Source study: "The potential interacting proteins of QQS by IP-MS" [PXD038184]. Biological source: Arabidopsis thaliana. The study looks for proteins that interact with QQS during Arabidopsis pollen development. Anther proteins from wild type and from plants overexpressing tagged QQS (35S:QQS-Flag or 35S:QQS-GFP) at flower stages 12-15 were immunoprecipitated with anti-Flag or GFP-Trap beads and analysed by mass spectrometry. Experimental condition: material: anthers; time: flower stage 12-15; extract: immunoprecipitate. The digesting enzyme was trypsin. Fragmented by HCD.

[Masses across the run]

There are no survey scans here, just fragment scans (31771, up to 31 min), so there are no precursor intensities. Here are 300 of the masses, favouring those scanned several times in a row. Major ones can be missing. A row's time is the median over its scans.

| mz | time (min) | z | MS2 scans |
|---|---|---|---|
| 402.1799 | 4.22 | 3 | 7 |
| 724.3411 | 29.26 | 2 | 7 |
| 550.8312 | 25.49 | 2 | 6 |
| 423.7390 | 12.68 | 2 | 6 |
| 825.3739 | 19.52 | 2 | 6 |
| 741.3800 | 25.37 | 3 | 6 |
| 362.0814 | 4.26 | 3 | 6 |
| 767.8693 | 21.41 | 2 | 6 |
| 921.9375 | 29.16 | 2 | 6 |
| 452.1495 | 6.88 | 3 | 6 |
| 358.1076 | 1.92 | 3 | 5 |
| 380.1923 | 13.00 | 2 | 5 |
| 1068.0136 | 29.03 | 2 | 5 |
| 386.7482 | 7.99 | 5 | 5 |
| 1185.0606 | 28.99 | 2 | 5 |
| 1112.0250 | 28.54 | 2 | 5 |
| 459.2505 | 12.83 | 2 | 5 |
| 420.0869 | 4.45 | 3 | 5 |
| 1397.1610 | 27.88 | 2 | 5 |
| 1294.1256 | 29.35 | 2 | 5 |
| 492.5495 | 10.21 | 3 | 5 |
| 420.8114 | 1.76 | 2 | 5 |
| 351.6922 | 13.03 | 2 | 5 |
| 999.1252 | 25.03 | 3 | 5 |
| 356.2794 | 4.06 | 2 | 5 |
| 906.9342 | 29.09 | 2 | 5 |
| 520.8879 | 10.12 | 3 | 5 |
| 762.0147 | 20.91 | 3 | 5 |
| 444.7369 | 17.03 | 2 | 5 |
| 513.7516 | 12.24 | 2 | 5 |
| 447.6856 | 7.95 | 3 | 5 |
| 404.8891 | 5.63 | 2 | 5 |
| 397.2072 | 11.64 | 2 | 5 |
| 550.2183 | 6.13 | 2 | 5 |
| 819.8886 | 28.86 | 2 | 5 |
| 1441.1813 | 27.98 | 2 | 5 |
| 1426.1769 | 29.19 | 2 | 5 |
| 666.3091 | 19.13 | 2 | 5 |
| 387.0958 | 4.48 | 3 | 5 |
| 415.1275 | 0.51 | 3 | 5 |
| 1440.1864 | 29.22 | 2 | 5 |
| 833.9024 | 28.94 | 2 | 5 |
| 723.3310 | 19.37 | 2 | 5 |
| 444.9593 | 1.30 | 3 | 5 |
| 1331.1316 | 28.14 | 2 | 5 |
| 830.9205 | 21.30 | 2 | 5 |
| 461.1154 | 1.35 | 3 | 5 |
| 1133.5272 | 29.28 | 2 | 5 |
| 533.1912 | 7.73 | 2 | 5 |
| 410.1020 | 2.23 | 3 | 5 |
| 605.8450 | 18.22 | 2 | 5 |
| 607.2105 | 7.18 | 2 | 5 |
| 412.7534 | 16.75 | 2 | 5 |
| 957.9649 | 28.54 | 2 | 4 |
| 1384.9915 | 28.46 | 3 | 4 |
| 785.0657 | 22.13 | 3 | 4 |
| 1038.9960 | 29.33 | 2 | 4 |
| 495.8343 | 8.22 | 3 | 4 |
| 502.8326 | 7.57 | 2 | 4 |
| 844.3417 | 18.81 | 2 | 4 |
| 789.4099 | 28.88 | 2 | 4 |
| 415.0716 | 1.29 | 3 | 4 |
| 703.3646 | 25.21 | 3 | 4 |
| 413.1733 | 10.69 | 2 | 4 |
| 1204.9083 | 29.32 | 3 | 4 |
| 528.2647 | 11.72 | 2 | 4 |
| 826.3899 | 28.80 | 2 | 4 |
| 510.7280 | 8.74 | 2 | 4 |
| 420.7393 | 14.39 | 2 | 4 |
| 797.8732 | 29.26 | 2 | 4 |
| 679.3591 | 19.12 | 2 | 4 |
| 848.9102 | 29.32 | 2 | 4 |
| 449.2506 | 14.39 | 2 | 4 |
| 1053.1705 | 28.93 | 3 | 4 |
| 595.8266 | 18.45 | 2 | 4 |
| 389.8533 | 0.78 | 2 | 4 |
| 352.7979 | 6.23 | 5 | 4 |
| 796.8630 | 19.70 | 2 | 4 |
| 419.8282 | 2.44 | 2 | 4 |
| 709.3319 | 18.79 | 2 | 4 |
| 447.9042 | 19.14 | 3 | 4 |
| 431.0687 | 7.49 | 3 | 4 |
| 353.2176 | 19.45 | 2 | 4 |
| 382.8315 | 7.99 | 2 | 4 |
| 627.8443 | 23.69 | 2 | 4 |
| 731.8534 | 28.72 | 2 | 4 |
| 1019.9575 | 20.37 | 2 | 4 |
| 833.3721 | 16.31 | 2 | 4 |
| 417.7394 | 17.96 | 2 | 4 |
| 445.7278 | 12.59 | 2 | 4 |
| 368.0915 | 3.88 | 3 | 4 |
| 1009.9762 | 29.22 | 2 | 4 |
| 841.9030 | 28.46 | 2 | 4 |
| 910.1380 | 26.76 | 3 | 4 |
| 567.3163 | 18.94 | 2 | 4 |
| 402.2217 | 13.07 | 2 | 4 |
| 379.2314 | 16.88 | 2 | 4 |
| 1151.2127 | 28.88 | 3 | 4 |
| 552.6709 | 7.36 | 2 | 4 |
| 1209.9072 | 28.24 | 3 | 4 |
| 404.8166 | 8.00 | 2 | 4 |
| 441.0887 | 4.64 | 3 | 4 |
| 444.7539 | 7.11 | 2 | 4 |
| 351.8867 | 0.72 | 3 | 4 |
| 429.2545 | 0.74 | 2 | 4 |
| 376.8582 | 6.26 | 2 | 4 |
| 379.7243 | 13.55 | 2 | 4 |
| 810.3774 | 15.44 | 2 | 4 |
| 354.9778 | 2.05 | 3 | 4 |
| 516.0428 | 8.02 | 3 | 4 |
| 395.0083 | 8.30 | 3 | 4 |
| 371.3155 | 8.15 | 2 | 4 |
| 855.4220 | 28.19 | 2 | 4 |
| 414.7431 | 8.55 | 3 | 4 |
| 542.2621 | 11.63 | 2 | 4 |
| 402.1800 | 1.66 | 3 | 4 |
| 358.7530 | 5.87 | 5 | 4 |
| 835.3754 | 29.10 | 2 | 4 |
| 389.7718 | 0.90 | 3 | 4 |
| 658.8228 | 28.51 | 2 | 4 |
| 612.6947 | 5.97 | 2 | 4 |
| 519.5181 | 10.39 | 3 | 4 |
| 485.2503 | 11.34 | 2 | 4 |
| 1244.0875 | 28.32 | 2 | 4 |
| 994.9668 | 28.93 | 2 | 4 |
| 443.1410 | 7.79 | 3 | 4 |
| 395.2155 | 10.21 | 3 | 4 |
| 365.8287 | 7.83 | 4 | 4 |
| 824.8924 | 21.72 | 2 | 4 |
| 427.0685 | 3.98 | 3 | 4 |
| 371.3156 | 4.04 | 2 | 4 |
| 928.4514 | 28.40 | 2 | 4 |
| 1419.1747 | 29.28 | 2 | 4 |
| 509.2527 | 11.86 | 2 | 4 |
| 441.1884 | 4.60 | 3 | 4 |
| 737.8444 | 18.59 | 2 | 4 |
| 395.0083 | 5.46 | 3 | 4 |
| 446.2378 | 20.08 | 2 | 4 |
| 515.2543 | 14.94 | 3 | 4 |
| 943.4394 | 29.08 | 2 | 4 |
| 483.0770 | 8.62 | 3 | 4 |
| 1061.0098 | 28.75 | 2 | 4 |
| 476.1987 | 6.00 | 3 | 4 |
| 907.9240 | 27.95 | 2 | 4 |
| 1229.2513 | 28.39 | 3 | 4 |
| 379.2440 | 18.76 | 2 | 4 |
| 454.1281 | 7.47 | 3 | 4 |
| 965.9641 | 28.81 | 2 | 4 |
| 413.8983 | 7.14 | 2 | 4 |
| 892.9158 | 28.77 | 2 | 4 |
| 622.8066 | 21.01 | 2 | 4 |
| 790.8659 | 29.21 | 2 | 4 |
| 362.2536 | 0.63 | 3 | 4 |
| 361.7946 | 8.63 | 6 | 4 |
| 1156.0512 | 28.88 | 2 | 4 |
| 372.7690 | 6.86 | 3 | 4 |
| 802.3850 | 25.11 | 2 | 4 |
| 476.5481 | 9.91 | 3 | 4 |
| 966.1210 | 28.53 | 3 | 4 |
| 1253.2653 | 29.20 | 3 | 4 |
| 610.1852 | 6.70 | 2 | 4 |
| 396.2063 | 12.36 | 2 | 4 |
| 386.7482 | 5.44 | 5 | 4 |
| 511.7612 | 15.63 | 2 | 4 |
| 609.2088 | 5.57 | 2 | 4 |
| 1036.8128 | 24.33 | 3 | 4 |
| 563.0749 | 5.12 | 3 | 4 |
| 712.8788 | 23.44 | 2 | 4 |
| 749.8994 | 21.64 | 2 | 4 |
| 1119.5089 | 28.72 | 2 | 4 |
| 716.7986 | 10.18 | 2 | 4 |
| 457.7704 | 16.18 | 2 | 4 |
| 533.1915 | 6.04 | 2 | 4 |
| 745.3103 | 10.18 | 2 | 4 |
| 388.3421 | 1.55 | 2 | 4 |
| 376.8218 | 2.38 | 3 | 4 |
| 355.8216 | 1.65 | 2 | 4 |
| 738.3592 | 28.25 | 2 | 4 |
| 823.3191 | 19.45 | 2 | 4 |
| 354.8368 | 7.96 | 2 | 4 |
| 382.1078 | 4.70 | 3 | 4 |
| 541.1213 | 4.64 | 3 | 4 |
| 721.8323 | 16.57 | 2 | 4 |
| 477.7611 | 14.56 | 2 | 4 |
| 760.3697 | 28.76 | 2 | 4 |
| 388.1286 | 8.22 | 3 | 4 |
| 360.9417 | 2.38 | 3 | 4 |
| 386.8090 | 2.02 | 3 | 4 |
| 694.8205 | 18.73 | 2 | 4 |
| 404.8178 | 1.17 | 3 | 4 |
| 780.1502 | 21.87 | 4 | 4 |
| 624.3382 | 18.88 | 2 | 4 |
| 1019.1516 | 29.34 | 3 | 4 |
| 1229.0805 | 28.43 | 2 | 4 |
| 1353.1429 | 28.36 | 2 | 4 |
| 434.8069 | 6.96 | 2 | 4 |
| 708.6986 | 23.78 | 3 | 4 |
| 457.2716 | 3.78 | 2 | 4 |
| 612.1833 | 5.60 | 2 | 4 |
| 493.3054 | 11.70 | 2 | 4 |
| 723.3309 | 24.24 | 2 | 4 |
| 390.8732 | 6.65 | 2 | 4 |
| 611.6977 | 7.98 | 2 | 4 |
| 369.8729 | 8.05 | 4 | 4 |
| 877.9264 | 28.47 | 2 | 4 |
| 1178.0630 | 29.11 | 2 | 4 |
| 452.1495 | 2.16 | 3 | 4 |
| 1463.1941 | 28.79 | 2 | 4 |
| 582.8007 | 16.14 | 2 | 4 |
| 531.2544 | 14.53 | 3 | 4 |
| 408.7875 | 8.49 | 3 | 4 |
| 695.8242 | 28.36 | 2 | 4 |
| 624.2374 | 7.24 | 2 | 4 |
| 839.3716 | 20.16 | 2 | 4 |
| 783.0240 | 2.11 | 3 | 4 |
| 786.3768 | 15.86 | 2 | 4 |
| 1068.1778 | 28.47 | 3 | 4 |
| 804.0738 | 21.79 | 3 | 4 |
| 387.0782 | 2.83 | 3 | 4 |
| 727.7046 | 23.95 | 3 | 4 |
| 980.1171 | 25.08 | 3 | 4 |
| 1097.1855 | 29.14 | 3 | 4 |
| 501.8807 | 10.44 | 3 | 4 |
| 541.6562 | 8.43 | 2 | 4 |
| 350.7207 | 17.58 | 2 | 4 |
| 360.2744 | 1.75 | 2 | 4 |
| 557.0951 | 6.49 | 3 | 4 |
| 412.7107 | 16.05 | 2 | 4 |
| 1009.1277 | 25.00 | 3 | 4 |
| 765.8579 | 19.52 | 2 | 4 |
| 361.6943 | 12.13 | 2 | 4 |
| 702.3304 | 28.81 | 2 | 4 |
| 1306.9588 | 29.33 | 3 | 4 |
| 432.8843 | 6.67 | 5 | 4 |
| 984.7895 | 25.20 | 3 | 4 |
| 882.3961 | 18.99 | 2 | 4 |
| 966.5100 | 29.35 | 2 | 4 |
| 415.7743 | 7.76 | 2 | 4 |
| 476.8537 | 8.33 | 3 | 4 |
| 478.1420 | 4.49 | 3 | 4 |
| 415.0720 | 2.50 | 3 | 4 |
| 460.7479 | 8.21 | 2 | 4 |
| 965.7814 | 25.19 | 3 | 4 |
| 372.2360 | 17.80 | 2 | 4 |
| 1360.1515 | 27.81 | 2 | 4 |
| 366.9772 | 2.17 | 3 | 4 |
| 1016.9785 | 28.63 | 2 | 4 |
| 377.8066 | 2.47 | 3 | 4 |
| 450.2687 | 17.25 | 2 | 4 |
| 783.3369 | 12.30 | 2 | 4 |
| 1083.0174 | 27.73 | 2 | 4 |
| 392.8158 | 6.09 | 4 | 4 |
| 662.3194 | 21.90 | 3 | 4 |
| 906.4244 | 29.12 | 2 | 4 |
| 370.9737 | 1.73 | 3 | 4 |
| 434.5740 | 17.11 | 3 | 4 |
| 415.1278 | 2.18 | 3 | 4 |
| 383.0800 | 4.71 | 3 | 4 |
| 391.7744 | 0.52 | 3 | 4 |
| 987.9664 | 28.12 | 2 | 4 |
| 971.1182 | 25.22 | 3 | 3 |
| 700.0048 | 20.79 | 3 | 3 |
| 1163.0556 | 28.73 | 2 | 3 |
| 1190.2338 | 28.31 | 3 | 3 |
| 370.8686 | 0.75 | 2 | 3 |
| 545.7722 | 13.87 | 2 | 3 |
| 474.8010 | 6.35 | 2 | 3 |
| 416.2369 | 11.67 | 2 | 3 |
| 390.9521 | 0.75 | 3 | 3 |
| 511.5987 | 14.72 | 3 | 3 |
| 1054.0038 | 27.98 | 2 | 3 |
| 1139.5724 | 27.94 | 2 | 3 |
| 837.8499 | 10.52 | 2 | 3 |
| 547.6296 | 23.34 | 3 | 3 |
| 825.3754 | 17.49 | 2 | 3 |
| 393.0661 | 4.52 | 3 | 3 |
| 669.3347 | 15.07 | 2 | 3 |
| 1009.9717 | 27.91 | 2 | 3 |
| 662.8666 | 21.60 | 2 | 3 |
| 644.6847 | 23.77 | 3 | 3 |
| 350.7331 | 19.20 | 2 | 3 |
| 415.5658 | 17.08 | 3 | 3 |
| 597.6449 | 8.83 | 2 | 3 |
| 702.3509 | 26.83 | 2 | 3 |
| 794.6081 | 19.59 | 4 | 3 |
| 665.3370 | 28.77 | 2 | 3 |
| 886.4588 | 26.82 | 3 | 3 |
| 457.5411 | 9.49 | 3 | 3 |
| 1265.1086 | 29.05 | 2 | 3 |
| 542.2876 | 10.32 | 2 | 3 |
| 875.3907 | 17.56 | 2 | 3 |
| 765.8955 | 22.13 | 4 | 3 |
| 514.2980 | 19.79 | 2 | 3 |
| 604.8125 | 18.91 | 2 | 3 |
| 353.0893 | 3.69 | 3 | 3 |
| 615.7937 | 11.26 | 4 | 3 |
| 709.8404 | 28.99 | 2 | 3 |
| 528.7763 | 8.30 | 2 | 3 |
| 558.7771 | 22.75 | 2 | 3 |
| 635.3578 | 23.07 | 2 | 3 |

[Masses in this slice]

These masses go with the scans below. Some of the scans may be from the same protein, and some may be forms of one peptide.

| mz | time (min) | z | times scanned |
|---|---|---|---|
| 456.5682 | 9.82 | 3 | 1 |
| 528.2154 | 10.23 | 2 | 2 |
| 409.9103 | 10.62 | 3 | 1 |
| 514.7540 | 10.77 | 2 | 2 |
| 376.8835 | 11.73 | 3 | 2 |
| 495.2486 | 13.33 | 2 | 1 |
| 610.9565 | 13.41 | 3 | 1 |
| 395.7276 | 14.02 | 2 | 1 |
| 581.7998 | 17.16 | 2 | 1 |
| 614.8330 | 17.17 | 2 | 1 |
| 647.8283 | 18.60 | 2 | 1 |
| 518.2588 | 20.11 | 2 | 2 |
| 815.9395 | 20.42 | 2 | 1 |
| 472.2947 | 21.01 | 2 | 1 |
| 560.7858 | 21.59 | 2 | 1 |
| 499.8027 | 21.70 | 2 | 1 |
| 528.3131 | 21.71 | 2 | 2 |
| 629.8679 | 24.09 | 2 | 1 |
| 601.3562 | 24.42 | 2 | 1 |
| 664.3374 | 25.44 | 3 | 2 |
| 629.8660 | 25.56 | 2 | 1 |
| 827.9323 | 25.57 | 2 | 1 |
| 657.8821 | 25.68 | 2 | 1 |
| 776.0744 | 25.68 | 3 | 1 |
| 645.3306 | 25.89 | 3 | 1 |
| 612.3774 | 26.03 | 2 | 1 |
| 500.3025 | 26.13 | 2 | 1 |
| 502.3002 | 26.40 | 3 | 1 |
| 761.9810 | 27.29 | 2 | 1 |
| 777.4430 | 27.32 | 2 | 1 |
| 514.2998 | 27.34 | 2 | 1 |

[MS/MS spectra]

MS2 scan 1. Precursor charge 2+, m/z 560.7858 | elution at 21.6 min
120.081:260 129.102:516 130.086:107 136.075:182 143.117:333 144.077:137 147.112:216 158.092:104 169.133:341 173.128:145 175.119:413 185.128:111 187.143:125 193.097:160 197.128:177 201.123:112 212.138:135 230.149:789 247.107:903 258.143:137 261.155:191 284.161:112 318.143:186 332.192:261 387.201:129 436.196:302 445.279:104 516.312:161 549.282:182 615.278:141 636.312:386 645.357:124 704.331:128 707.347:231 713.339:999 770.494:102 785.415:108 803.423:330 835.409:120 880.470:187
Leading candidate: [Formyl]-FAAGTEAIANK
Probability correct: 85%
From: Phosphoglycerate kinase 1, chloroplastic (PGK1, Q9LD57)
Explained peaks:
147.11 → y(1)
261.16 → y(2)
332.19 → y(3)
445.28 → y(4)
516.31 → y(5)
645.36 → y(6)
803.42 → y(8)
247.11 → b(2)
318.14 → b(3)
129.10 → y(1)-H2O
130.09 → y(1)-NH3
785.42 → y(8)-H2O
120.08 → Imm-F

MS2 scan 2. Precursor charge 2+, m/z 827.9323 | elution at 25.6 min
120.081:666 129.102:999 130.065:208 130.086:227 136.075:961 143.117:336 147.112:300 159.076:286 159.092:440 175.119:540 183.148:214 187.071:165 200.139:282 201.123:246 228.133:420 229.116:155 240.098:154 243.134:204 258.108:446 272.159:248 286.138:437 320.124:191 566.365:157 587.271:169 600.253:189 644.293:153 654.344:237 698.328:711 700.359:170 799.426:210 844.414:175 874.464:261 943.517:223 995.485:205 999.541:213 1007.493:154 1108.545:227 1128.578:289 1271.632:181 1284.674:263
Leading candidate: AADLGVESIVIGMSHR
Probability correct: 99%
From: 2-oxoglutarate dehydrogenase, mitochondrial (At3g55410, F4IWV2)
Explained peaks:
175.12 → y(1)
587.27 → y(5)
700.36 → y(6)
799.43 → y(7)
999.54 → y(9)
1128.58 → y(10)
1284.67 → y(12)
258.11 → b(3)
240.10 → b(3)-H2O

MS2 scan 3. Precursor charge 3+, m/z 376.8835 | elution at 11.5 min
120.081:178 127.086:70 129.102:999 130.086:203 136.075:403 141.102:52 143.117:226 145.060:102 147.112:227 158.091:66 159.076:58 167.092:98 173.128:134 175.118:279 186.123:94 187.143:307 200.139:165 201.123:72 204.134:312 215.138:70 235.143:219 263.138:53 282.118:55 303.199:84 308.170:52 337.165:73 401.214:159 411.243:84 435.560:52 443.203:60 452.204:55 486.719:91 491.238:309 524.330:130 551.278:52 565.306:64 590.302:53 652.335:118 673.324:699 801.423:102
Leading candidate: ITIKPQTD[Carbamidomethyl]R
Probability correct: 70%
From: Adenosylhomocysteinase 1 (SAHH1, O23255) (or a close relative), if the peptide is right
Explained peaks:
175.12 → y(1)
673.32 → y(5)
337.17 → y(5)(2+)
801.42 → y(6)
401.21 → y(6)(2+)
215.14 → b(2)
158.09 → y(1)-NH3
187.14 → a(2)

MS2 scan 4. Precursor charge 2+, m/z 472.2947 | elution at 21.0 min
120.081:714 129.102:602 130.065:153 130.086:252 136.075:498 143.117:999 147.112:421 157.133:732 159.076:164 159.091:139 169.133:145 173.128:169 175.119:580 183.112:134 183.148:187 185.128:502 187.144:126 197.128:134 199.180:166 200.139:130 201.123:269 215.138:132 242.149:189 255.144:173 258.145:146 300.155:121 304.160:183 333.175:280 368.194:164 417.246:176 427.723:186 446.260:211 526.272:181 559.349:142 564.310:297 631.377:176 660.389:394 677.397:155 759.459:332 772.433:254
Leading candidate: ALVTLIE[Carbamidomethyl]K
Probability correct: 90%
From: Glutathione S-transferase F9 (GSTF9, O80852)
Explained peaks:
147.11 → y(1)
333.18 → y(2)
446.26 → y(3)
660.39 → y(5)
759.46 → y(6)
185.13 → b(2)
129.10 → y(1)-H2O
130.09 → y(1)-NH3
157.13 → a(2)

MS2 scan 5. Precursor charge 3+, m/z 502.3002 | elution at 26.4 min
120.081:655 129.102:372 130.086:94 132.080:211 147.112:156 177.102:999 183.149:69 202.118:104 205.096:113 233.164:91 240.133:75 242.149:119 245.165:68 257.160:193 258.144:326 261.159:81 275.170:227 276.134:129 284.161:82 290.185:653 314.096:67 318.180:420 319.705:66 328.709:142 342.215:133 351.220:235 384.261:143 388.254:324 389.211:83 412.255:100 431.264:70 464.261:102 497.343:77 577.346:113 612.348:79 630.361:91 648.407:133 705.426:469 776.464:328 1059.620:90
Leading candidate: [Carbamidomethyl]-FLKPSVAGFLLQK
Probability correct: 90%
From: Phosphoglycerate kinase 1, chloroplastic (PGK1, Q9LD57) (or a close relative)
Explained peaks:
147.11 → y(1)
275.17 → y(2)
388.25 → y(3)
648.41 → y(5)
705.43 → y(6)
776.46 → y(7)
1059.62 → y(10)
205.10 → b(1)
318.18 → b(2)
630.36 → b(5)
129.10 → y(1)-H2O
130.09 → y(1)-NH3
257.16 → y(2)-H2O
258.14 → y(2)-NH3
612.35 → b(5)-H2O
177.10 → a(1)
290.19 → a(2)
233.16 → internal FL-CO
242.15 → internal LQ
261.16 → internal FL
276.13 → internal AGF
284.16 → internal PSV
412.26 → internal KPSV
431.26 → internal GFLL
120.08 → Imm-F

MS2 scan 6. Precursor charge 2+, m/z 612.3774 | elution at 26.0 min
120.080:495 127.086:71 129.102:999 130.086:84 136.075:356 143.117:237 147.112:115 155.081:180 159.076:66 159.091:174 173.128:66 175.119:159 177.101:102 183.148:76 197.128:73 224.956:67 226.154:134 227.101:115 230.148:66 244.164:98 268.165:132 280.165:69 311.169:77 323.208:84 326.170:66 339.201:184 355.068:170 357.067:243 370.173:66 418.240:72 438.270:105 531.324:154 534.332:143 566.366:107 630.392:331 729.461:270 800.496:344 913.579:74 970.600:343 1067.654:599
Leading candidate: [Carbamidomethyl]-VPGLAVVIVGSR
Probability correct: 90%
From: Bifunctional protein FolD 2 (FOLD2, Q9LHH7)
Explained peaks:
175.12 → y(1)
418.24 → y(4)
531.32 → y(5)
630.39 → y(6)
729.46 → y(7)
800.50 → y(8)
913.58 → y(9)
970.60 → y(10)
1067.65 → y(11)
534.33 → y(11)(2+)
311.17 → b(3)
129.10 → a(1)
226.15 → a(2)
127.09 → internal PG-CO
155.08 → internal PG
268.17 → internal PGL
339.20 → internal PGLA
438.27 → internal PGLAV

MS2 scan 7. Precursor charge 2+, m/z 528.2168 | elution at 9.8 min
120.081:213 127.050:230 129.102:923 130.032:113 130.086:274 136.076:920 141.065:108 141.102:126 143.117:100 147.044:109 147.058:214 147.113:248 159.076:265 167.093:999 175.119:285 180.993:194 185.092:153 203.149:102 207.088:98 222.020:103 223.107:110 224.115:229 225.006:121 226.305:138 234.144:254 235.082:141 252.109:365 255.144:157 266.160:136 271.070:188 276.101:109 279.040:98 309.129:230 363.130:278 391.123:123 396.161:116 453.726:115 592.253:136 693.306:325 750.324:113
Leading candidate: [Carbamidomethyl]-AM[Oxidation]SESSENK
Probability correct: 30%
From: Enoyl-[acyl-carrier-protein] reductase [NADH], chloroplastic (MOD1, Q9SLA8), if the peptide is right
Explained peaks:
147.11 → y(1)
693.31 → y(6)
276.10 → b(2)
363.13 → b(3)
129.10 → y(1)-H2O
130.09 → y(1)-NH3

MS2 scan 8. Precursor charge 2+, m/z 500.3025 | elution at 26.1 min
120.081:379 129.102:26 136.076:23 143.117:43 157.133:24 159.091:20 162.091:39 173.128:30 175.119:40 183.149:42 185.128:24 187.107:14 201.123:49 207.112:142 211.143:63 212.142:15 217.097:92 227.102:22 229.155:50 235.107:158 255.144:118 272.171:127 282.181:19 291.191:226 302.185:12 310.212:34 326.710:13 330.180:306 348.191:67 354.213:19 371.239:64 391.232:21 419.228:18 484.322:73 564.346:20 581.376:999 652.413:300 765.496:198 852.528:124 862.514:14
Leading candidate: FSLAPLVPR
Probability correct: 99%
From: Phosphoglycerate kinase 1, chloroplastic (PGK1, Q9LD57) (or a close relative)
Explained peaks:
175.12 → y(1)
272.17 → y(2)
371.24 → y(3)
484.32 → y(4)
581.38 → y(5)
291.19 → y(5)(2+)
652.41 → y(6)
326.71 → y(6)(2+)
765.50 → y(7)
852.53 → y(8)
235.11 → b(2)
348.19 → b(3)
419.23 → b(4)
255.14 → y(2)-NH3
354.21 → y(3)-NH3
564.35 → y(5)-NH3
217.10 → b(2)-H2O
330.18 → b(3)-H2O
207.11 → a(2)
391.23 → a(4)
157.13 → internal LA-CO
173.13 → internal SL-CO
183.15 → internal PL-CO
185.13 → internal LA
201.12 → internal SL
211.14 → internal PL
282.18 → internal LAP
310.21 → internal PLV
120.08 → Imm-F

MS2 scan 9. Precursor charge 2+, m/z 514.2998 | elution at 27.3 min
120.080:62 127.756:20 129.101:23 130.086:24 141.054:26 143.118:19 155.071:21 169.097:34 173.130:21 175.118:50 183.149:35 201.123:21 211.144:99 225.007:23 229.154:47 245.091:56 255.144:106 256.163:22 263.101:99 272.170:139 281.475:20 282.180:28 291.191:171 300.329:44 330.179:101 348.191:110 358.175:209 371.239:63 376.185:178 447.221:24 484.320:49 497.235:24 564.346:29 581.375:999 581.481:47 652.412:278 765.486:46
Compared with scan 8, this peptide measures about 27.99 Da heavier. The peaks in common include scan 8's y(1), y(2), y(3), y(4), y(5), y(5)(2+), y(6) and y(7). Shifted by that mass: that scan's b(2) to 263.10, b(3) to 376.19, b(4) to 447.22.
Leading candidate: [Formyl]-FSLAPLVPR
Probability correct: 85%
Not ruled out: FS[Formyl]LAPLVPR [5%]
Same sequence; the site is what is uncertain.
From: Phosphoglycerate kinase 1, chloroplastic (PGK1, Q9LD57) (or a close relative)
Explained peaks for the first candidate:
175.12 → y(1)
272.17 → y(2)
371.24 → y(3)
484.32 → y(4)
581.38 → y(5)
291.19 → y(5)(2+)
652.41 → y(6)
765.49 → y(7)
263.10 → b(2)
376.19 → b(3)
447.22 → b(4)
255.14 → y(2)-NH3
564.35 → y(5)-NH3
245.09 → b(2)-H2O
358.18 → b(3)-H2O
348.19 → a(3)
169.10 → internal AP
183.15 → internal PL-CO
201.12 → internal SL
211.14 → internal PL
282.18 → internal LAP
120.08 → Imm-F

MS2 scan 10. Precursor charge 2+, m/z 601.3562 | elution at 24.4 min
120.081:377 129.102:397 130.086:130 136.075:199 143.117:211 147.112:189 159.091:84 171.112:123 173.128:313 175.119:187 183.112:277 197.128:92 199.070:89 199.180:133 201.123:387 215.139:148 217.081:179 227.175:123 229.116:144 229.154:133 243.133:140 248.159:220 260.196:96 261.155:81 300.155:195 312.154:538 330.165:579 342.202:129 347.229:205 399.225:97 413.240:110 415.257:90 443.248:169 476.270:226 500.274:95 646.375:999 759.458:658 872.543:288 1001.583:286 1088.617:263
Leading candidate: LSELLGIEVTK
Probability correct: 99%
From: Phosphoglycerate kinase 1, chloroplastic (PGK1, Q9LD57)
Explained peaks:
147.11 → y(1)
248.16 → y(2)
347.23 → y(3)
476.27 → y(4)
646.38 → y(6)
759.46 → y(7)
872.54 → y(8)
1001.58 → y(9)
1088.62 → y(10)
201.12 → b(2)
330.17 → b(3)
443.25 → b(4)
129.10 → y(1)-H2O
130.09 → y(1)-NH3
183.11 → b(2)-H2O
312.15 → b(3)-H2O
173.13 → a(2)
415.26 → a(4)
143.12 → internal LG-CO
171.11 → internal LG
199.07 → internal SE-H2O
199.18 → internal LL-CO
215.14 → internal EL-CO
217.08 → internal SE
227.18 → internal LL
229.12 → internal EV
243.13 → internal EL
300.16 → internal GIE
342.20 → internal IEV
399.23 → internal GIEV
413.24 → internal ELLG

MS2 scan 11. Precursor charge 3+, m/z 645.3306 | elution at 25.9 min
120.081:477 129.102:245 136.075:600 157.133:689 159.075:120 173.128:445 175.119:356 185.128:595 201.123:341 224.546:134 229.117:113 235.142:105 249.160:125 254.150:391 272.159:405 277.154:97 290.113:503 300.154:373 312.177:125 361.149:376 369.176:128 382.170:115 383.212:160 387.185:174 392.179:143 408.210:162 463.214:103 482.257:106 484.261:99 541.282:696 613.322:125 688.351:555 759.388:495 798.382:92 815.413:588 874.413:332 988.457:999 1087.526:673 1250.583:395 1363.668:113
Leading candidate: LASLADLYVNDAFGTAHR
Probability correct: 99%
From: Phosphoglycerate kinase 1, chloroplastic (PGK1, Q9LD57) (or a close relative)
Explained peaks:
175.12 → y(1)
312.18 → y(2)
383.21 → y(3)
484.26 → y(4)
541.28 → y(5)
688.35 → y(6)
759.39 → y(7)
874.41 → y(8)
988.46 → y(9)
1087.53 → y(10)
1250.58 → y(11)
1363.67 → y(12)
185.13 → b(2)
272.16 → b(3)
254.15 → b(3)-H2O
157.13 → a(2)
159.08 → internal AS
173.13 → internal SL-CO
201.12 → internal SL
229.12 → internal DL
249.16 → internal LY-CO
277.15 → internal LY
300.15 → internal LAD
387.19 → internal SLAD
392.18 → internal DLY
463.21 → internal ADLY
120.08 → Imm-F
136.08 → Imm-Y

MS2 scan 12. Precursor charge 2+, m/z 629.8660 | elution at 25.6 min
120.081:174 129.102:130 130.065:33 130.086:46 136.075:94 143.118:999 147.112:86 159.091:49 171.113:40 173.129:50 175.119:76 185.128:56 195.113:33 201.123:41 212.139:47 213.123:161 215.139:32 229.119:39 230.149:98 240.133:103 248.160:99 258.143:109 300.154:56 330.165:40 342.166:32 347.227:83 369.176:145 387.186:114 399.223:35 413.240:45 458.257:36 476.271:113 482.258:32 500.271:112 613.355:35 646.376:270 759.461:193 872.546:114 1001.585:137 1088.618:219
Relative to scan 10, this peptide measures about 57.02 Da heavier. Recurring here: scan 10's y(2), y(3), y(4), y(6), y(7), y(8), y(9) and y(10). Moved by the same mass: scan 10's b(2) to 258.14, b(3) to 387.19, b(4) to 500.27.
Leading candidate: [Carbamidomethyl]-LSELLGIEVTK
Probability correct: 80%
From: Phosphoglycerate kinase 1, chloroplastic (PGK1, Q9LD57), if the peptide is right
Explained peaks:
147.11 → y(1)
248.16 → y(2)
347.23 → y(3)
476.27 → y(4)
646.38 → y(6)
759.46 → y(7)
872.55 → y(8)
1001.59 → y(9)
1088.62 → y(10)
171.11 → b(1)
258.14 → b(2)
387.19 → b(3)
500.27 → b(4)
613.36 → b(5)
129.10 → y(1)-H2O
130.09 → y(1)-NH3
458.26 → y(4)-H2O
240.13 → b(2)-H2O
369.18 → b(3)-H2O
482.26 → b(4)-H2O
143.12 → a(1)
230.15 → a(2)
173.13 → internal VT-CO
201.12 → internal VT
229.12 → internal EV
300.15 → internal GIE
330.17 → internal SEL
399.22 → internal GIEV
413.24 → internal ELLG

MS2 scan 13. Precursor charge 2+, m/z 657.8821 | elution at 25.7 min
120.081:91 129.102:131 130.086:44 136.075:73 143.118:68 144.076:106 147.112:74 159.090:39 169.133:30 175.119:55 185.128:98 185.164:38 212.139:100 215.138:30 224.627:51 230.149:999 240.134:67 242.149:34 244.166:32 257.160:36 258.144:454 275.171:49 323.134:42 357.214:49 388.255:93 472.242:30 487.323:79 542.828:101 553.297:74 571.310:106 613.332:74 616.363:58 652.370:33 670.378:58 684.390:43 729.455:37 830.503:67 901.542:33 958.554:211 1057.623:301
Leading candidate: [Carbamidomethyl]-SIVGATLEVIQK
Probability correct: 65%
From: Large ribosomal subunit protein eL24y (RPL24B, P38666) (or a close relative), if the peptide is right
Explained peaks:
147.11 → y(1)
275.17 → y(2)
388.26 → y(3)
487.32 → y(4)
616.36 → y(5)
729.46 → y(6)
830.50 → y(7)
901.54 → y(8)
958.55 → y(9)
1057.62 → y(10)
258.14 → b(2)
357.21 → b(3)
129.10 → y(1)-H2O
130.09 → y(1)-NH3
257.16 → y(2)-H2O
240.13 → b(2)-H2O
230.15 → a(2)
215.14 → internal TL
242.15 → internal IQ

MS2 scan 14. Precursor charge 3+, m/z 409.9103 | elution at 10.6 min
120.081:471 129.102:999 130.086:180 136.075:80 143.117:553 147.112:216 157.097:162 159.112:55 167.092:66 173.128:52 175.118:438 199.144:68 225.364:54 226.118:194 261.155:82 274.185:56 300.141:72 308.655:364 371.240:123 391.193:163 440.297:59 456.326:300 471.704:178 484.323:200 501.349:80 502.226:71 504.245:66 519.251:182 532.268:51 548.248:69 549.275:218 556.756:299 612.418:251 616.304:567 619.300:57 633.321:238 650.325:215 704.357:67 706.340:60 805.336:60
Leading candidate: RITIKPQTDR
Probability correct: 99%
From: Adenosylhomocysteinase 1 (SAHH1, O23255) (or a close relative)
Explained peaks:
175.12 → y(1)
391.19 → y(3)
519.25 → y(4)
616.30 → y(5)
308.66 → y(5)(2+)
371.24 → b(3)
484.32 → b(4)
612.42 → b(5)
502.23 → y(4)-NH3
300.14 → y(5)-NH3(2+)
456.33 → a(4)

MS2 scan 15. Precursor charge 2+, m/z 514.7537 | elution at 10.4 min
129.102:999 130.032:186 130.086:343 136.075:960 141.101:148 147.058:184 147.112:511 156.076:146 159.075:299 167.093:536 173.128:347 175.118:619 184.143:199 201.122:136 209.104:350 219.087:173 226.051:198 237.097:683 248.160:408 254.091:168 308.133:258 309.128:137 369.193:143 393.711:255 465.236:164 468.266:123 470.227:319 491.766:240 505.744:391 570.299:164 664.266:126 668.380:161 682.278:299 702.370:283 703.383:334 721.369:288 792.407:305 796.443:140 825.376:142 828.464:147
Leading candidate: [Formyl]-AHASTEGVTK
Probability correct: 90%
From: Phosphoglycerate kinase 1, chloroplastic (PGK1, Q9LD57) (or a close relative)
Explained peaks:
147.11 → y(1)
248.16 → y(2)
721.37 → y(7)
792.41 → y(8)
465.24 → y(9)(2+)
237.10 → b(2)
308.13 → b(3)
682.28 → b(7)
129.10 → y(1)-H2O
130.09 → y(1)-NH3
219.09 → b(2)-H2O
664.27 → b(7)-H2O
209.10 → a(2)
505.74 → p-H2O(2+)

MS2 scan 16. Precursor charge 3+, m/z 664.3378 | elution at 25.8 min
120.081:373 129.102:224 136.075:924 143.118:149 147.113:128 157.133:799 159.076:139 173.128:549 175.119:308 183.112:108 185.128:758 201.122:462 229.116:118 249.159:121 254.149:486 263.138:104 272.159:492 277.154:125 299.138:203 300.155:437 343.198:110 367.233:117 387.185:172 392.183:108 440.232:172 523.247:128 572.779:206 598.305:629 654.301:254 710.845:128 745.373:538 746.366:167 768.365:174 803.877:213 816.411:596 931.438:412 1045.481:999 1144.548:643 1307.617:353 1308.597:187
Relative to scan 11, the neutral mass is about 57.02 Da heavier. Shared peaks include scan 11's b(2), b(3) and y(1). Shifted by that mass: scan 11's y(3) to 440.23, y(5) to 598.31, y(6) to 745.37, y(7) to 816.41, y(8) to 931.44.
Leading candidate: LASLADLYVNDAFGTAH[Carbamidomethyl]R
Probability correct: 70%
From: Phosphoglycerate kinase 1, chloroplastic (PGK1, Q9LD57) (or a close relative), if the peptide is right
Explained peaks:
175.12 → y(1)
440.23 → y(3)
598.31 → y(5)
745.37 → y(6)
816.41 → y(7)
931.44 → y(8)
1045.48 → y(9)
523.25 → y(9)(2+)
1144.55 → y(10)
572.78 → y(10)(2+)
1307.62 → y(11)
654.30 → y(11)(2+)
710.85 → y(12)(2+)
768.37 → y(13)(2+)
803.88 → y(14)(2+)
185.13 → b(2)
272.16 → b(3)
254.15 → b(3)-H2O
367.23 → b(4)-H2O
157.13 → a(2)
159.08 → internal AS
173.13 → internal SL-CO
183.11 → internal SL-H2O
201.12 → internal SL
229.12 → internal DL
249.16 → internal LY-CO
263.14 → internal YV
277.15 → internal LY
300.16 → internal LAD
343.20 → internal ASLA
387.19 → internal SLAD
392.18 → internal DLY
120.08 → Imm-F
136.08 → Imm-Y

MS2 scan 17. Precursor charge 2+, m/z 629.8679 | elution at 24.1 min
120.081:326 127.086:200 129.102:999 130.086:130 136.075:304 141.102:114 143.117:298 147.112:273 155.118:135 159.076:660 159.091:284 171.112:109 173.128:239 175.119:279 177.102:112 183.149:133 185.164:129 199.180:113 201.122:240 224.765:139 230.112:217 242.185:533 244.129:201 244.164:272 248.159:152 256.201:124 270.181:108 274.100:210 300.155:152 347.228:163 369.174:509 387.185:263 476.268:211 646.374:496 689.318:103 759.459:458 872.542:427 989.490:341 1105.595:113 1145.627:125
Against scan 10, this peptide measures about 57.02 Da heavier. The peaks in common include scan 10's b(2), y(1), y(2), y(3), y(4), y(6), y(7) and y(8). Moved by the same mass: that scan's b(3) to 387.19, y(10) to 1145.63.
Leading candidate: LSE[Carbamidomethyl]LLGIEVTK
Probability correct: 85%
Not ruled out: [Carbamidomethyl]-LSELLGIEVTK [5%]
Same sequence; the site is what is uncertain.
From: Phosphoglycerate kinase 1, chloroplastic (PGK1, Q9LD57)
Explained peaks for the first candidate:
147.11 → y(1)
248.16 → y(2)
347.23 → y(3)
476.27 → y(4)
646.37 → y(6)
759.46 → y(7)
872.54 → y(8)
1145.63 → y(10)
201.12 → b(2)
387.19 → b(3)
129.10 → y(1)-H2O
130.09 → y(1)-NH3
369.17 → b(3)-H2O
173.13 → a(2)
300.16 → internal GIE

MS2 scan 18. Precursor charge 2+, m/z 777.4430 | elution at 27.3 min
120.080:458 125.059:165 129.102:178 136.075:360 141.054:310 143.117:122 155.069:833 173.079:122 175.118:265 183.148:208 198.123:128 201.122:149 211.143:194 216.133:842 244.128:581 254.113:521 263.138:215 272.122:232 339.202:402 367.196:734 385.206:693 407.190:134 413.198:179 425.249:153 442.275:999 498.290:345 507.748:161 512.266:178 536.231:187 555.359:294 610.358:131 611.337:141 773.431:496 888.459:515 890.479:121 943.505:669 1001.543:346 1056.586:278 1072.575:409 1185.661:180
Leading candidate: [Formyl]-GVSLLLPTDVVVADK
Probability correct: 35%
From: Phosphoglycerate kinase 1, chloroplastic (PGK1, Q9LD57), if the peptide is right
Explained peaks:
943.51 → y(9)
1056.59 → y(10)
272.12 → b(3)
385.21 → b(4)
498.29 → b(5)
129.10 → y(1)-H2O
254.11 → b(3)-H2O
367.20 → b(4)-H2O
244.13 → a(3)
413.20 → internal PTDV
512.27 → internal PTDVV
611.34 → internal PTDVVV

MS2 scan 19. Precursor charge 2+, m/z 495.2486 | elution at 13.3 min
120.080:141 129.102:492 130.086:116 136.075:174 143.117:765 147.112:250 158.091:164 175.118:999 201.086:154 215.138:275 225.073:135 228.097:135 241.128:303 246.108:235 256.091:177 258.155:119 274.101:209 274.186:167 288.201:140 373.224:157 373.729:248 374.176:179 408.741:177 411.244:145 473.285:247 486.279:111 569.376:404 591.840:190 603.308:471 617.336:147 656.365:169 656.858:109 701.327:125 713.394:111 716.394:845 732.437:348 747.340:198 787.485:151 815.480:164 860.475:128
Leading candidate: [Carbamidomethyl]-SEIAEEVR
Probability correct: 45%
Not ruled out: SE[Carbamidomethyl]IAEEVR [15%]
Same sequence; the site is what is uncertain.
From: Bifunctional protein FolD 2 (FOLD2, Q9LHH7), if the peptide is right
Explained peaks for the first candidate:
175.12 → y(1)
274.19 → y(2)
603.31 → y(5)
716.39 → y(6)
274.10 → b(2)
158.09 → y(1)-NH3
256.09 → b(2)-H2O
246.11 → a(2)

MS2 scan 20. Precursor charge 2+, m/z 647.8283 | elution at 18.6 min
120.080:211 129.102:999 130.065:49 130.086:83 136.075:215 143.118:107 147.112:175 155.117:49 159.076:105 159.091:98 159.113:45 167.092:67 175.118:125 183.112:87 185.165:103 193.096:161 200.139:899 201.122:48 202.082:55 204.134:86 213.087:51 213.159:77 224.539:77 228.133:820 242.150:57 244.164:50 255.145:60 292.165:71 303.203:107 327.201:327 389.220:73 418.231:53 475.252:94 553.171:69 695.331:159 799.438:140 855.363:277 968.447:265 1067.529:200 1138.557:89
Leading candidate: [Carbamidomethyl]-VAVIC[Carbamidomethyl]GYGDVGK
Probability correct: 85%
From: Adenosylhomocysteinase 1 (SAHH1, O23255) (or a close relative)
Explained peaks:
147.11 → y(1)
204.13 → y(2)
303.20 → y(3)
418.23 → y(4)
475.25 → y(5)
695.33 → y(7)
855.36 → y(8)
968.45 → y(9)
1067.53 → y(10)
1138.56 → y(11)
228.13 → b(2)
327.20 → b(3)
130.09 → y(1)-NH3
129.10 → a(1)
200.14 → a(2)
185.17 → internal VI-CO
213.16 → internal VI
136.08 → Imm-Y

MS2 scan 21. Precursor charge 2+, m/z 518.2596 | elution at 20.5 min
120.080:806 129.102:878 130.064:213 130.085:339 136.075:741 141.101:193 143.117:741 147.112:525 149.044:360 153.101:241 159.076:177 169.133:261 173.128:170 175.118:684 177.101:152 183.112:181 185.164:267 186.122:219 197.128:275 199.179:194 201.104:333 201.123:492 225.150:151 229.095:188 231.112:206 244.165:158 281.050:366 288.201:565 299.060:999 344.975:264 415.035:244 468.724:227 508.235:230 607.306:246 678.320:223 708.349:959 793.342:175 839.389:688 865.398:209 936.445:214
Leading candidate: VPMTVMAMR
Probability correct: 99%
From: Beta-D-xylosidase 1 (BXL1, Q9FGY1)
Explained peaks:
175.12 → y(1)
508.24 → y(4)
607.31 → y(5)
708.35 → y(6)
839.39 → y(7)
936.45 → y(8)
468.72 → y(8)(2+)
197.13 → b(2)
169.13 → a(2)

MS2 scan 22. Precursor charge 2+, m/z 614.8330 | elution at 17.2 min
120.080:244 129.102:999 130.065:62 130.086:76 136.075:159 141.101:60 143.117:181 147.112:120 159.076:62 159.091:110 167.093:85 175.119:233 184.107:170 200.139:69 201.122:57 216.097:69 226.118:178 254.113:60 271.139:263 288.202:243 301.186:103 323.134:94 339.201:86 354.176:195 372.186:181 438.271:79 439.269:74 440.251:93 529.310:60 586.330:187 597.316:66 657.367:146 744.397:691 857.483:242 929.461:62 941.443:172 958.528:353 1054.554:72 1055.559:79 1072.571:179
Leading candidate: [Carbamidomethyl]-VNTISAGPLGSR
Probability correct: 75%
From: Enoyl-[acyl-carrier-protein] reductase [NADH], chloroplastic (MOD1, Q9SLA8), if the peptide is right
Explained peaks:
175.12 → y(1)
529.31 → y(5)
586.33 → y(6)
657.37 → y(7)
744.40 → y(8)
857.48 → y(9)
958.53 → y(10)
1072.57 → y(11)
271.14 → b(2)
372.19 → b(3)
1054.55 → b(11)
1055.56 → y(11)-NH3
254.11 → b(2)-NH3
354.18 → b(3)-H2O
129.10 → a(1)
159.08 → internal SA
201.12 → internal IS
216.10 → internal NT
226.12 → internal AGP
339.20 → internal AGPL

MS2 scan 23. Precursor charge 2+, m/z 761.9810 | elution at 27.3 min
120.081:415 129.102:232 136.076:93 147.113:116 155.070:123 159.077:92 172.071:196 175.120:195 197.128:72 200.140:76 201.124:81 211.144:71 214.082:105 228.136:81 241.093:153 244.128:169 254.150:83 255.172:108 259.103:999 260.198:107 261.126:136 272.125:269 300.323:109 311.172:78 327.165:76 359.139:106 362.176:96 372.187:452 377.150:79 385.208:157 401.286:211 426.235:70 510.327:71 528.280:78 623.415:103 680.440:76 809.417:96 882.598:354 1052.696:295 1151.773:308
Leading candidate: [Carbamidomethyl]-SNIVGLPVSLLLLK
Probability correct: 75%
From: Bifunctional protein FolD 2 (FOLD2, Q9LHH7), if the peptide is right
Explained peaks:
147.11 → y(1)
260.20 → y(2)
882.60 → y(8)
1052.70 → y(10)
1151.77 → y(11)
259.10 → b(2)
372.19 → b(3)
528.28 → b(5)
129.10 → y(1)-H2O
241.09 → b(2)-H2O
197.13 → internal PV
200.14 → internal NI-CO
201.12 → internal SL
211.14 → internal LP
228.14 → internal NI
510.33 → internal PVSLL
623.42 → internal PVSLLL

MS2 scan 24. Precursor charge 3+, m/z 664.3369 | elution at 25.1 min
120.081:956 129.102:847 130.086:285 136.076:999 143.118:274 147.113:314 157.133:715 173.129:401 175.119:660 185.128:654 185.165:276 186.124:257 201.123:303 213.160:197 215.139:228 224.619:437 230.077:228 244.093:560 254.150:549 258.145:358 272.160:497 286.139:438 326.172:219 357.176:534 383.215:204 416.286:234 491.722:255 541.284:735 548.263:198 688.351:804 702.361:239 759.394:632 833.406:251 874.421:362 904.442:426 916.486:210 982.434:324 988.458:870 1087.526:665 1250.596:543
Leading candidate: no confident match

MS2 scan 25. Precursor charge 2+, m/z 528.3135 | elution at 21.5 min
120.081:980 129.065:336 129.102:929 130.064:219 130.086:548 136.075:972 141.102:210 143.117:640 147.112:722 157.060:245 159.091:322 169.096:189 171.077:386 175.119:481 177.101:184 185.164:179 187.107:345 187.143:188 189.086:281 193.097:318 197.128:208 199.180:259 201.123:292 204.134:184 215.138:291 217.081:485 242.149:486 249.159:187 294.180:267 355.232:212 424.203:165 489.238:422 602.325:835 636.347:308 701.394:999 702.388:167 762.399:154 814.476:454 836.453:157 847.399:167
Leading candidate: AGIIVLAE[Carbamidomethyl]GR
Probability correct: 70%
From: Adenosylhomocysteinase 1 (SAHH1, O23255), if the peptide is right
Explained peaks:
175.12 → y(1)
489.24 → y(4)
602.33 → y(5)
701.39 → y(6)
814.48 → y(7)
129.07 → b(2)
242.15 → b(3)
355.23 → b(4)

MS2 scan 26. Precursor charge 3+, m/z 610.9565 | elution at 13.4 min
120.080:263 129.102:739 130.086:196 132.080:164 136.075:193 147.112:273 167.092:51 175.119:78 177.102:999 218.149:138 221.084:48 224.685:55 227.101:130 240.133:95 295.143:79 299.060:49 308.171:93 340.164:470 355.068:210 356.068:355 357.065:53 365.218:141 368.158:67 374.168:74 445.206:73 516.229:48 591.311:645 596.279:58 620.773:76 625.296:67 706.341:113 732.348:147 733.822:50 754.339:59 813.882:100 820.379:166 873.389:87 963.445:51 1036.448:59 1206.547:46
Leading candidate: [Carbamidomethyl]-FYKEEEKNDPEFAK
Probability correct: 85%
From: Phosphoglycerate kinase 1, chloroplastic (PGK1, Q9LD57)
Explained peaks:
147.11 → y(1)
218.15 → y(2)
365.22 → y(3)
591.31 → y(5)
706.34 → y(6)
820.38 → y(7)
732.35 → y(12)(2+)
813.88 → y(13)(2+)
368.16 → b(2)
625.30 → b(4)
754.34 → b(5)
620.77 → b(9)(2+)
733.82 → b(11)(2+)
129.10 → y(1)-H2O
130.09 → y(1)-NH3
177.10 → a(1)
340.16 → a(2)
227.10 → internal PE
374.17 → internal PEF
445.21 → internal PEFA
516.23 → internal KEEE
120.08 → Imm-F
136.08 → Imm-Y

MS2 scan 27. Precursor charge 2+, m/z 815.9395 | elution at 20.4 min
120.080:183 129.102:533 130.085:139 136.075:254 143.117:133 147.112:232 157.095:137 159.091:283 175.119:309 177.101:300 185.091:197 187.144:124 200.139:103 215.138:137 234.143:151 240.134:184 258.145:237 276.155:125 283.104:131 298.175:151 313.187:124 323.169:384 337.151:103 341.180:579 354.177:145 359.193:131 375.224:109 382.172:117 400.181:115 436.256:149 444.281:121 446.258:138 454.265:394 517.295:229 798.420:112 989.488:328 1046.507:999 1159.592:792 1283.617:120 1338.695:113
Leading candidate: GVTTIIGGGD[Carbamidomethyl]SVAAVEK
Probability correct: 70%
From: Phosphoglycerate kinase 1, chloroplastic (PGK1, Q9LD57) (or a close relative), if the peptide is right
Explained peaks:
147.11 → y(1)
276.16 → y(2)
375.22 → y(3)
446.26 → y(4)
517.30 → y(5)
989.49 → y(10)
1046.51 → y(11)
1159.59 → y(12)
157.10 → b(2)
258.15 → b(3)
359.19 → b(4)
130.09 → y(1)-NH3
240.13 → b(3)-H2O
341.18 → b(4)-H2O
454.27 → b(5)-H2O
129.10 → a(2)
187.14 → internal TI-CO
215.14 → internal TI

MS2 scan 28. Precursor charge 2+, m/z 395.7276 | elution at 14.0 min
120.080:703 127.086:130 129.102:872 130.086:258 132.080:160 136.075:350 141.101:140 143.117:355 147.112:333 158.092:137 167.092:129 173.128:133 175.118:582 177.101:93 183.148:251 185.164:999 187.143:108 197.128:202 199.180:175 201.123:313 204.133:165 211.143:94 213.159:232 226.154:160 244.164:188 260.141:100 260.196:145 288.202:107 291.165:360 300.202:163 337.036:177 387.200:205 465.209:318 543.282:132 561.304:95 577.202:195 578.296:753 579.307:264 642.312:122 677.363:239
Leading candidate: LVLC[Propionamide]SGK
Probability correct: 90%
From: 2-oxoglutarate dehydrogenase, mitochondrial (At3g55410, F4IWV2)
Explained peaks:
147.11 → y(1)
204.13 → y(2)
291.17 → y(3)
465.21 → y(4)
578.30 → y(5)
677.36 → y(6)
213.16 → b(2)
129.10 → y(1)-H2O
130.09 → y(1)-NH3
185.16 → a(2)

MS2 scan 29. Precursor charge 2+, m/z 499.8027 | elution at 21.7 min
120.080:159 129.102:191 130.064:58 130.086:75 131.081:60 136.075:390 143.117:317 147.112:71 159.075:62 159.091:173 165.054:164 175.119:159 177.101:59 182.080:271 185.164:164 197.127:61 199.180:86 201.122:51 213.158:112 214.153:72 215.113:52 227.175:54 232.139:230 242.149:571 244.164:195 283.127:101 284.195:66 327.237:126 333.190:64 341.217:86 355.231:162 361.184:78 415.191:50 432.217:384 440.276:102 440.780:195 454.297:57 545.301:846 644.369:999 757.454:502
Leading candidate: AGIIVLAEGR
Probability correct: 99%
From: Adenosylhomocysteinase 1 (SAHH1, O23255)
Explained peaks:
175.12 → y(1)
232.14 → y(2)
361.18 → y(3)
432.22 → y(4)
545.30 → y(5)
644.37 → y(6)
757.45 → y(7)
242.15 → b(3)
355.23 → b(4)
454.30 → b(5)
215.11 → y(2)-NH3
415.19 → y(4)-NH3
214.15 → a(3)
327.24 → a(4)
185.16 → internal IV-CO
199.18 → internal II-CO
213.16 → internal IV
227.18 → internal II
284.20 → internal GII

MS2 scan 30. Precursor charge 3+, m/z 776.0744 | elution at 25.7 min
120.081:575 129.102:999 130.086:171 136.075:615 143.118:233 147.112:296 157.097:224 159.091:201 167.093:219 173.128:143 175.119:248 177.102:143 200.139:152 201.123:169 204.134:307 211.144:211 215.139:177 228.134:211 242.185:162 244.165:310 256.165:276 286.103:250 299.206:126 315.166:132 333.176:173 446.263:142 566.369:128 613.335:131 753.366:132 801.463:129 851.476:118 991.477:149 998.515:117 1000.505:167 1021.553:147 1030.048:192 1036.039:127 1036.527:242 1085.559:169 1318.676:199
Leading candidate: VGVAGVMSH[Carbamidomethyl]ISTGGGASLELLEGK
Probability correct: 30%
From: Phosphoglycerate kinase 1, chloroplastic (PGK1, Q9LD57) (or a close relative), if the peptide is right
Explained peaks:
147.11 → y(1)
204.13 → y(2)
333.18 → y(3)
167.09 → y(3)(2+)
446.26 → y(4)
801.46 → y(7)
1318.68 → y(14)
1000.51 → y(20)(2+)
1036.04 → y(21)(2+)
1085.56 → y(22)(2+)
157.10 → b(2)
256.17 → b(3)
130.09 → y(1)-NH3
315.17 → y(3)-H2O
129.10 → a(2)
173.13 → internal IS-CO
201.12 → internal IS
228.13 → internal GVA

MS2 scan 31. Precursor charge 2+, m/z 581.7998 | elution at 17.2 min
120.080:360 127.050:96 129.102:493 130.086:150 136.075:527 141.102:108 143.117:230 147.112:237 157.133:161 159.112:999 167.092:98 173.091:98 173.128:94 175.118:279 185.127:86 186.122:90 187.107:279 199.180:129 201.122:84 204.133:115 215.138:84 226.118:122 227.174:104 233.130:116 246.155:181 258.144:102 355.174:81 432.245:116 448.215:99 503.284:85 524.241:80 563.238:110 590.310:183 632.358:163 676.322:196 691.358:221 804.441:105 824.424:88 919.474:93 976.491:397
Leading candidate: SVGDLTSAD[Carbamidomethyl]LK
Probability correct: 75%
From: Phosphoglycerate kinase 1, chloroplastic (PGK1, Q9LD57), if the peptide is right
Explained peaks:
147.11 → y(1)
432.25 → y(3)
503.28 → y(4)
590.31 → y(5)
691.36 → y(6)
804.44 → y(7)
919.47 → y(8)
976.49 → y(9)
187.11 → b(2)
129.10 → y(1)-H2O
130.09 → y(1)-NH3
226.12 → b(3)-H2O
159.11 → a(2)
215.14 → internal LT

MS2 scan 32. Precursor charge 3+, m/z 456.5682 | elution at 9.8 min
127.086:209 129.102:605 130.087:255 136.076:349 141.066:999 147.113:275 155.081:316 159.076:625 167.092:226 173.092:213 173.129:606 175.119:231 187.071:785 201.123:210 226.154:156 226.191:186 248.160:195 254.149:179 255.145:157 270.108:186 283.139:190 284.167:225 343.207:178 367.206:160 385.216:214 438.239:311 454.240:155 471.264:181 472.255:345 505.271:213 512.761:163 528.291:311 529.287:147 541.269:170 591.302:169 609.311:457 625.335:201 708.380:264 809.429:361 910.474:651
Leading candidate: ADATVTTVHSHTK
Probability correct: 99%
From: Bifunctional protein FolD 2 (FOLD2, Q9LHH7)
Explained peaks:
147.11 → y(1)
248.16 → y(2)
385.22 → y(3)
472.26 → y(4)
609.31 → y(5)
708.38 → y(6)
809.43 → y(7)
910.47 → y(8)
505.27 → y(9)(2+)
187.07 → b(2)
129.10 → y(1)-H2O
130.09 → y(1)-NH3
367.21 → y(3)-H2O
454.24 → y(4)-H2O
591.30 → y(5)-H2O
541.27 → b(6)-H2O
159.08 → a(2)
155.08 → internal AT-H2O
173.09 → internal AT
173.13 → internal TV-CO
201.12 → internal TV

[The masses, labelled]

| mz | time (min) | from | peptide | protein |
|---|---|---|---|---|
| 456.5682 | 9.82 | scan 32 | ADATVTTVHSHTK | FOLD2 |
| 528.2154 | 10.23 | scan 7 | [Carbamidomethyl]-AM[Oxidation]SESSENK (only a guess) | MOD1, if the peptide is right |
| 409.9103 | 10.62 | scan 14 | RITIKPQTDR | SAHH1 (or a close relative) |
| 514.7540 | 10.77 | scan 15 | [Formyl]-AHASTEGVTK | PGK1 (or a close relative) |
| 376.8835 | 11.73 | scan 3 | ITIKPQTD[Carbamidomethyl]R (uncertain) | SAHH1 (or a close relative), if the peptide is right |
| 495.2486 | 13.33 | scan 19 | [Carbamidomethyl]-SEIAEEVR (only a guess) | FOLD2, if the peptide is right |
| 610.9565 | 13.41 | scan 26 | [Carbamidomethyl]-FYKEEEKNDPEFAK | PGK1 |
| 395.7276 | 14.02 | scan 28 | LVLC[Propionamide]SGK | 2-oxoglutarate dehydrogenase, mitochondrial (F4IWV2) |
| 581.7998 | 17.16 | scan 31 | SVGDLTSAD[Carbamidomethyl]LK (uncertain) | PGK1, if the peptide is right |
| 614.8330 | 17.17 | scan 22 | [Carbamidomethyl]-VNTISAGPLGSR (uncertain) | MOD1, if the peptide is right |
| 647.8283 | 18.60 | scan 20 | [Carbamidomethyl]-VAVIC[Carbamidomethyl]GYGDVGK | SAHH1 (or a close relative) |
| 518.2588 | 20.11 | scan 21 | VPMTVMAMR | BXL1 |
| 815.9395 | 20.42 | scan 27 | GVTTIIGGGD[Carbamidomethyl]SVAAVEK (uncertain) | PGK1 (or a close relative), if the peptide is right |
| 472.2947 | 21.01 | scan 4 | ALVTLIE[Carbamidomethyl]K | GSTF9 |
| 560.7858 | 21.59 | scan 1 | [Formyl]-FAAGTEAIANK | PGK1 |
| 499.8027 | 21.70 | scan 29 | AGIIVLAEGR | SAHH1 |
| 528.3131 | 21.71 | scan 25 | AGIIVLAE[Carbamidomethyl]GR (uncertain) | SAHH1, if the peptide is right |
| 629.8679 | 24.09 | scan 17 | LSE[Carbamidomethyl]LLGIEVTK (site uncertain) | PGK1 |
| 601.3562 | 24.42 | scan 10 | LSELLGIEVTK | PGK1 |
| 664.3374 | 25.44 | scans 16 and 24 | LASLADLYVNDAFGTAH[Carbamidomethyl]R (uncertain) | PGK1 (or a close relative), if the peptide is right |
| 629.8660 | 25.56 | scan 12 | [Carbamidomethyl]-LSELLGIEVTK (uncertain) | PGK1, if the peptide is right |
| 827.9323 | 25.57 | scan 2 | AADLGVESIVIGMSHR | 2-oxoglutarate dehydrogenase, mitochondrial (F4IWV2) |
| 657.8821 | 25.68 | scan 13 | [Carbamidomethyl]-SIVGATLEVIQK (uncertain) | RPL24B (or a close relative), if the peptide is right |
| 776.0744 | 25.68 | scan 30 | VGVAGVMSH[Carbamidomethyl]ISTGGGASLELLEGK (only a guess) | PGK1 (or a close relative), if the peptide is right |
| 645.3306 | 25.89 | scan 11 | LASLADLYVNDAFGTAHR | PGK1 (or a close relative) |
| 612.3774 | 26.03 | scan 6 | [Carbamidomethyl]-VPGLAVVIVGSR | FOLD2 |
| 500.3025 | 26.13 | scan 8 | FSLAPLVPR | PGK1 (or a close relative) |
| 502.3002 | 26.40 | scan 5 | [Carbamidomethyl]-FLKPSVAGFLLQK | PGK1 (or a close relative) |
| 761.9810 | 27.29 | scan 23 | [Carbamidomethyl]-SNIVGLPVSLLLLK (uncertain) | FOLD2, if the peptide is right |
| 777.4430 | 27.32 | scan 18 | [Formyl]-GVSLLLPTDVVVADK (only a guess) | PGK1, if the peptide is right |
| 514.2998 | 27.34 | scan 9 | [Formyl]-FSLAPLVPR (site uncertain) | PGK1 (or a close relative) |

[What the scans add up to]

- Scans 1, 5, 8, 9, 10, 11, 15, 17 and 26: 7 peptides of Phosphoglycerate kinase 1, chloroplastic (PGK1, Q9LD57). These scans cover residues 150-169, 198-211, 213-253 and 407-417 of its 481 residues. 4 of the peptides could also come from a close relative. Scans 12, 16, 18, 27, 30 and 31 may belong here too.
- Scans 2 and 28: 2 peptides of 2-oxoglutarate dehydrogenase, mitochondrial (At3g55410, F4IWV2). These scans cover residues 282-297 and 894-900 of its 1017 residues.
- Scans 6 and 32: 2 peptides of Bifunctional protein FolD 2 (FOLD2, Q9LHH7). These scans cover residues 39-50 and 190-202 of its 299 residues. Scans 19 and 23 may belong here too.
- Scans 14, 20 and 29: 3 peptides of Adenosylhomocysteinase 1 (SAHH1, O23255). These scans cover residues 264-275, 368-377 and 385-394 of its 485 residues. 2 of the peptides could also come from a close relative. Scans 3 and 25 may belong here too.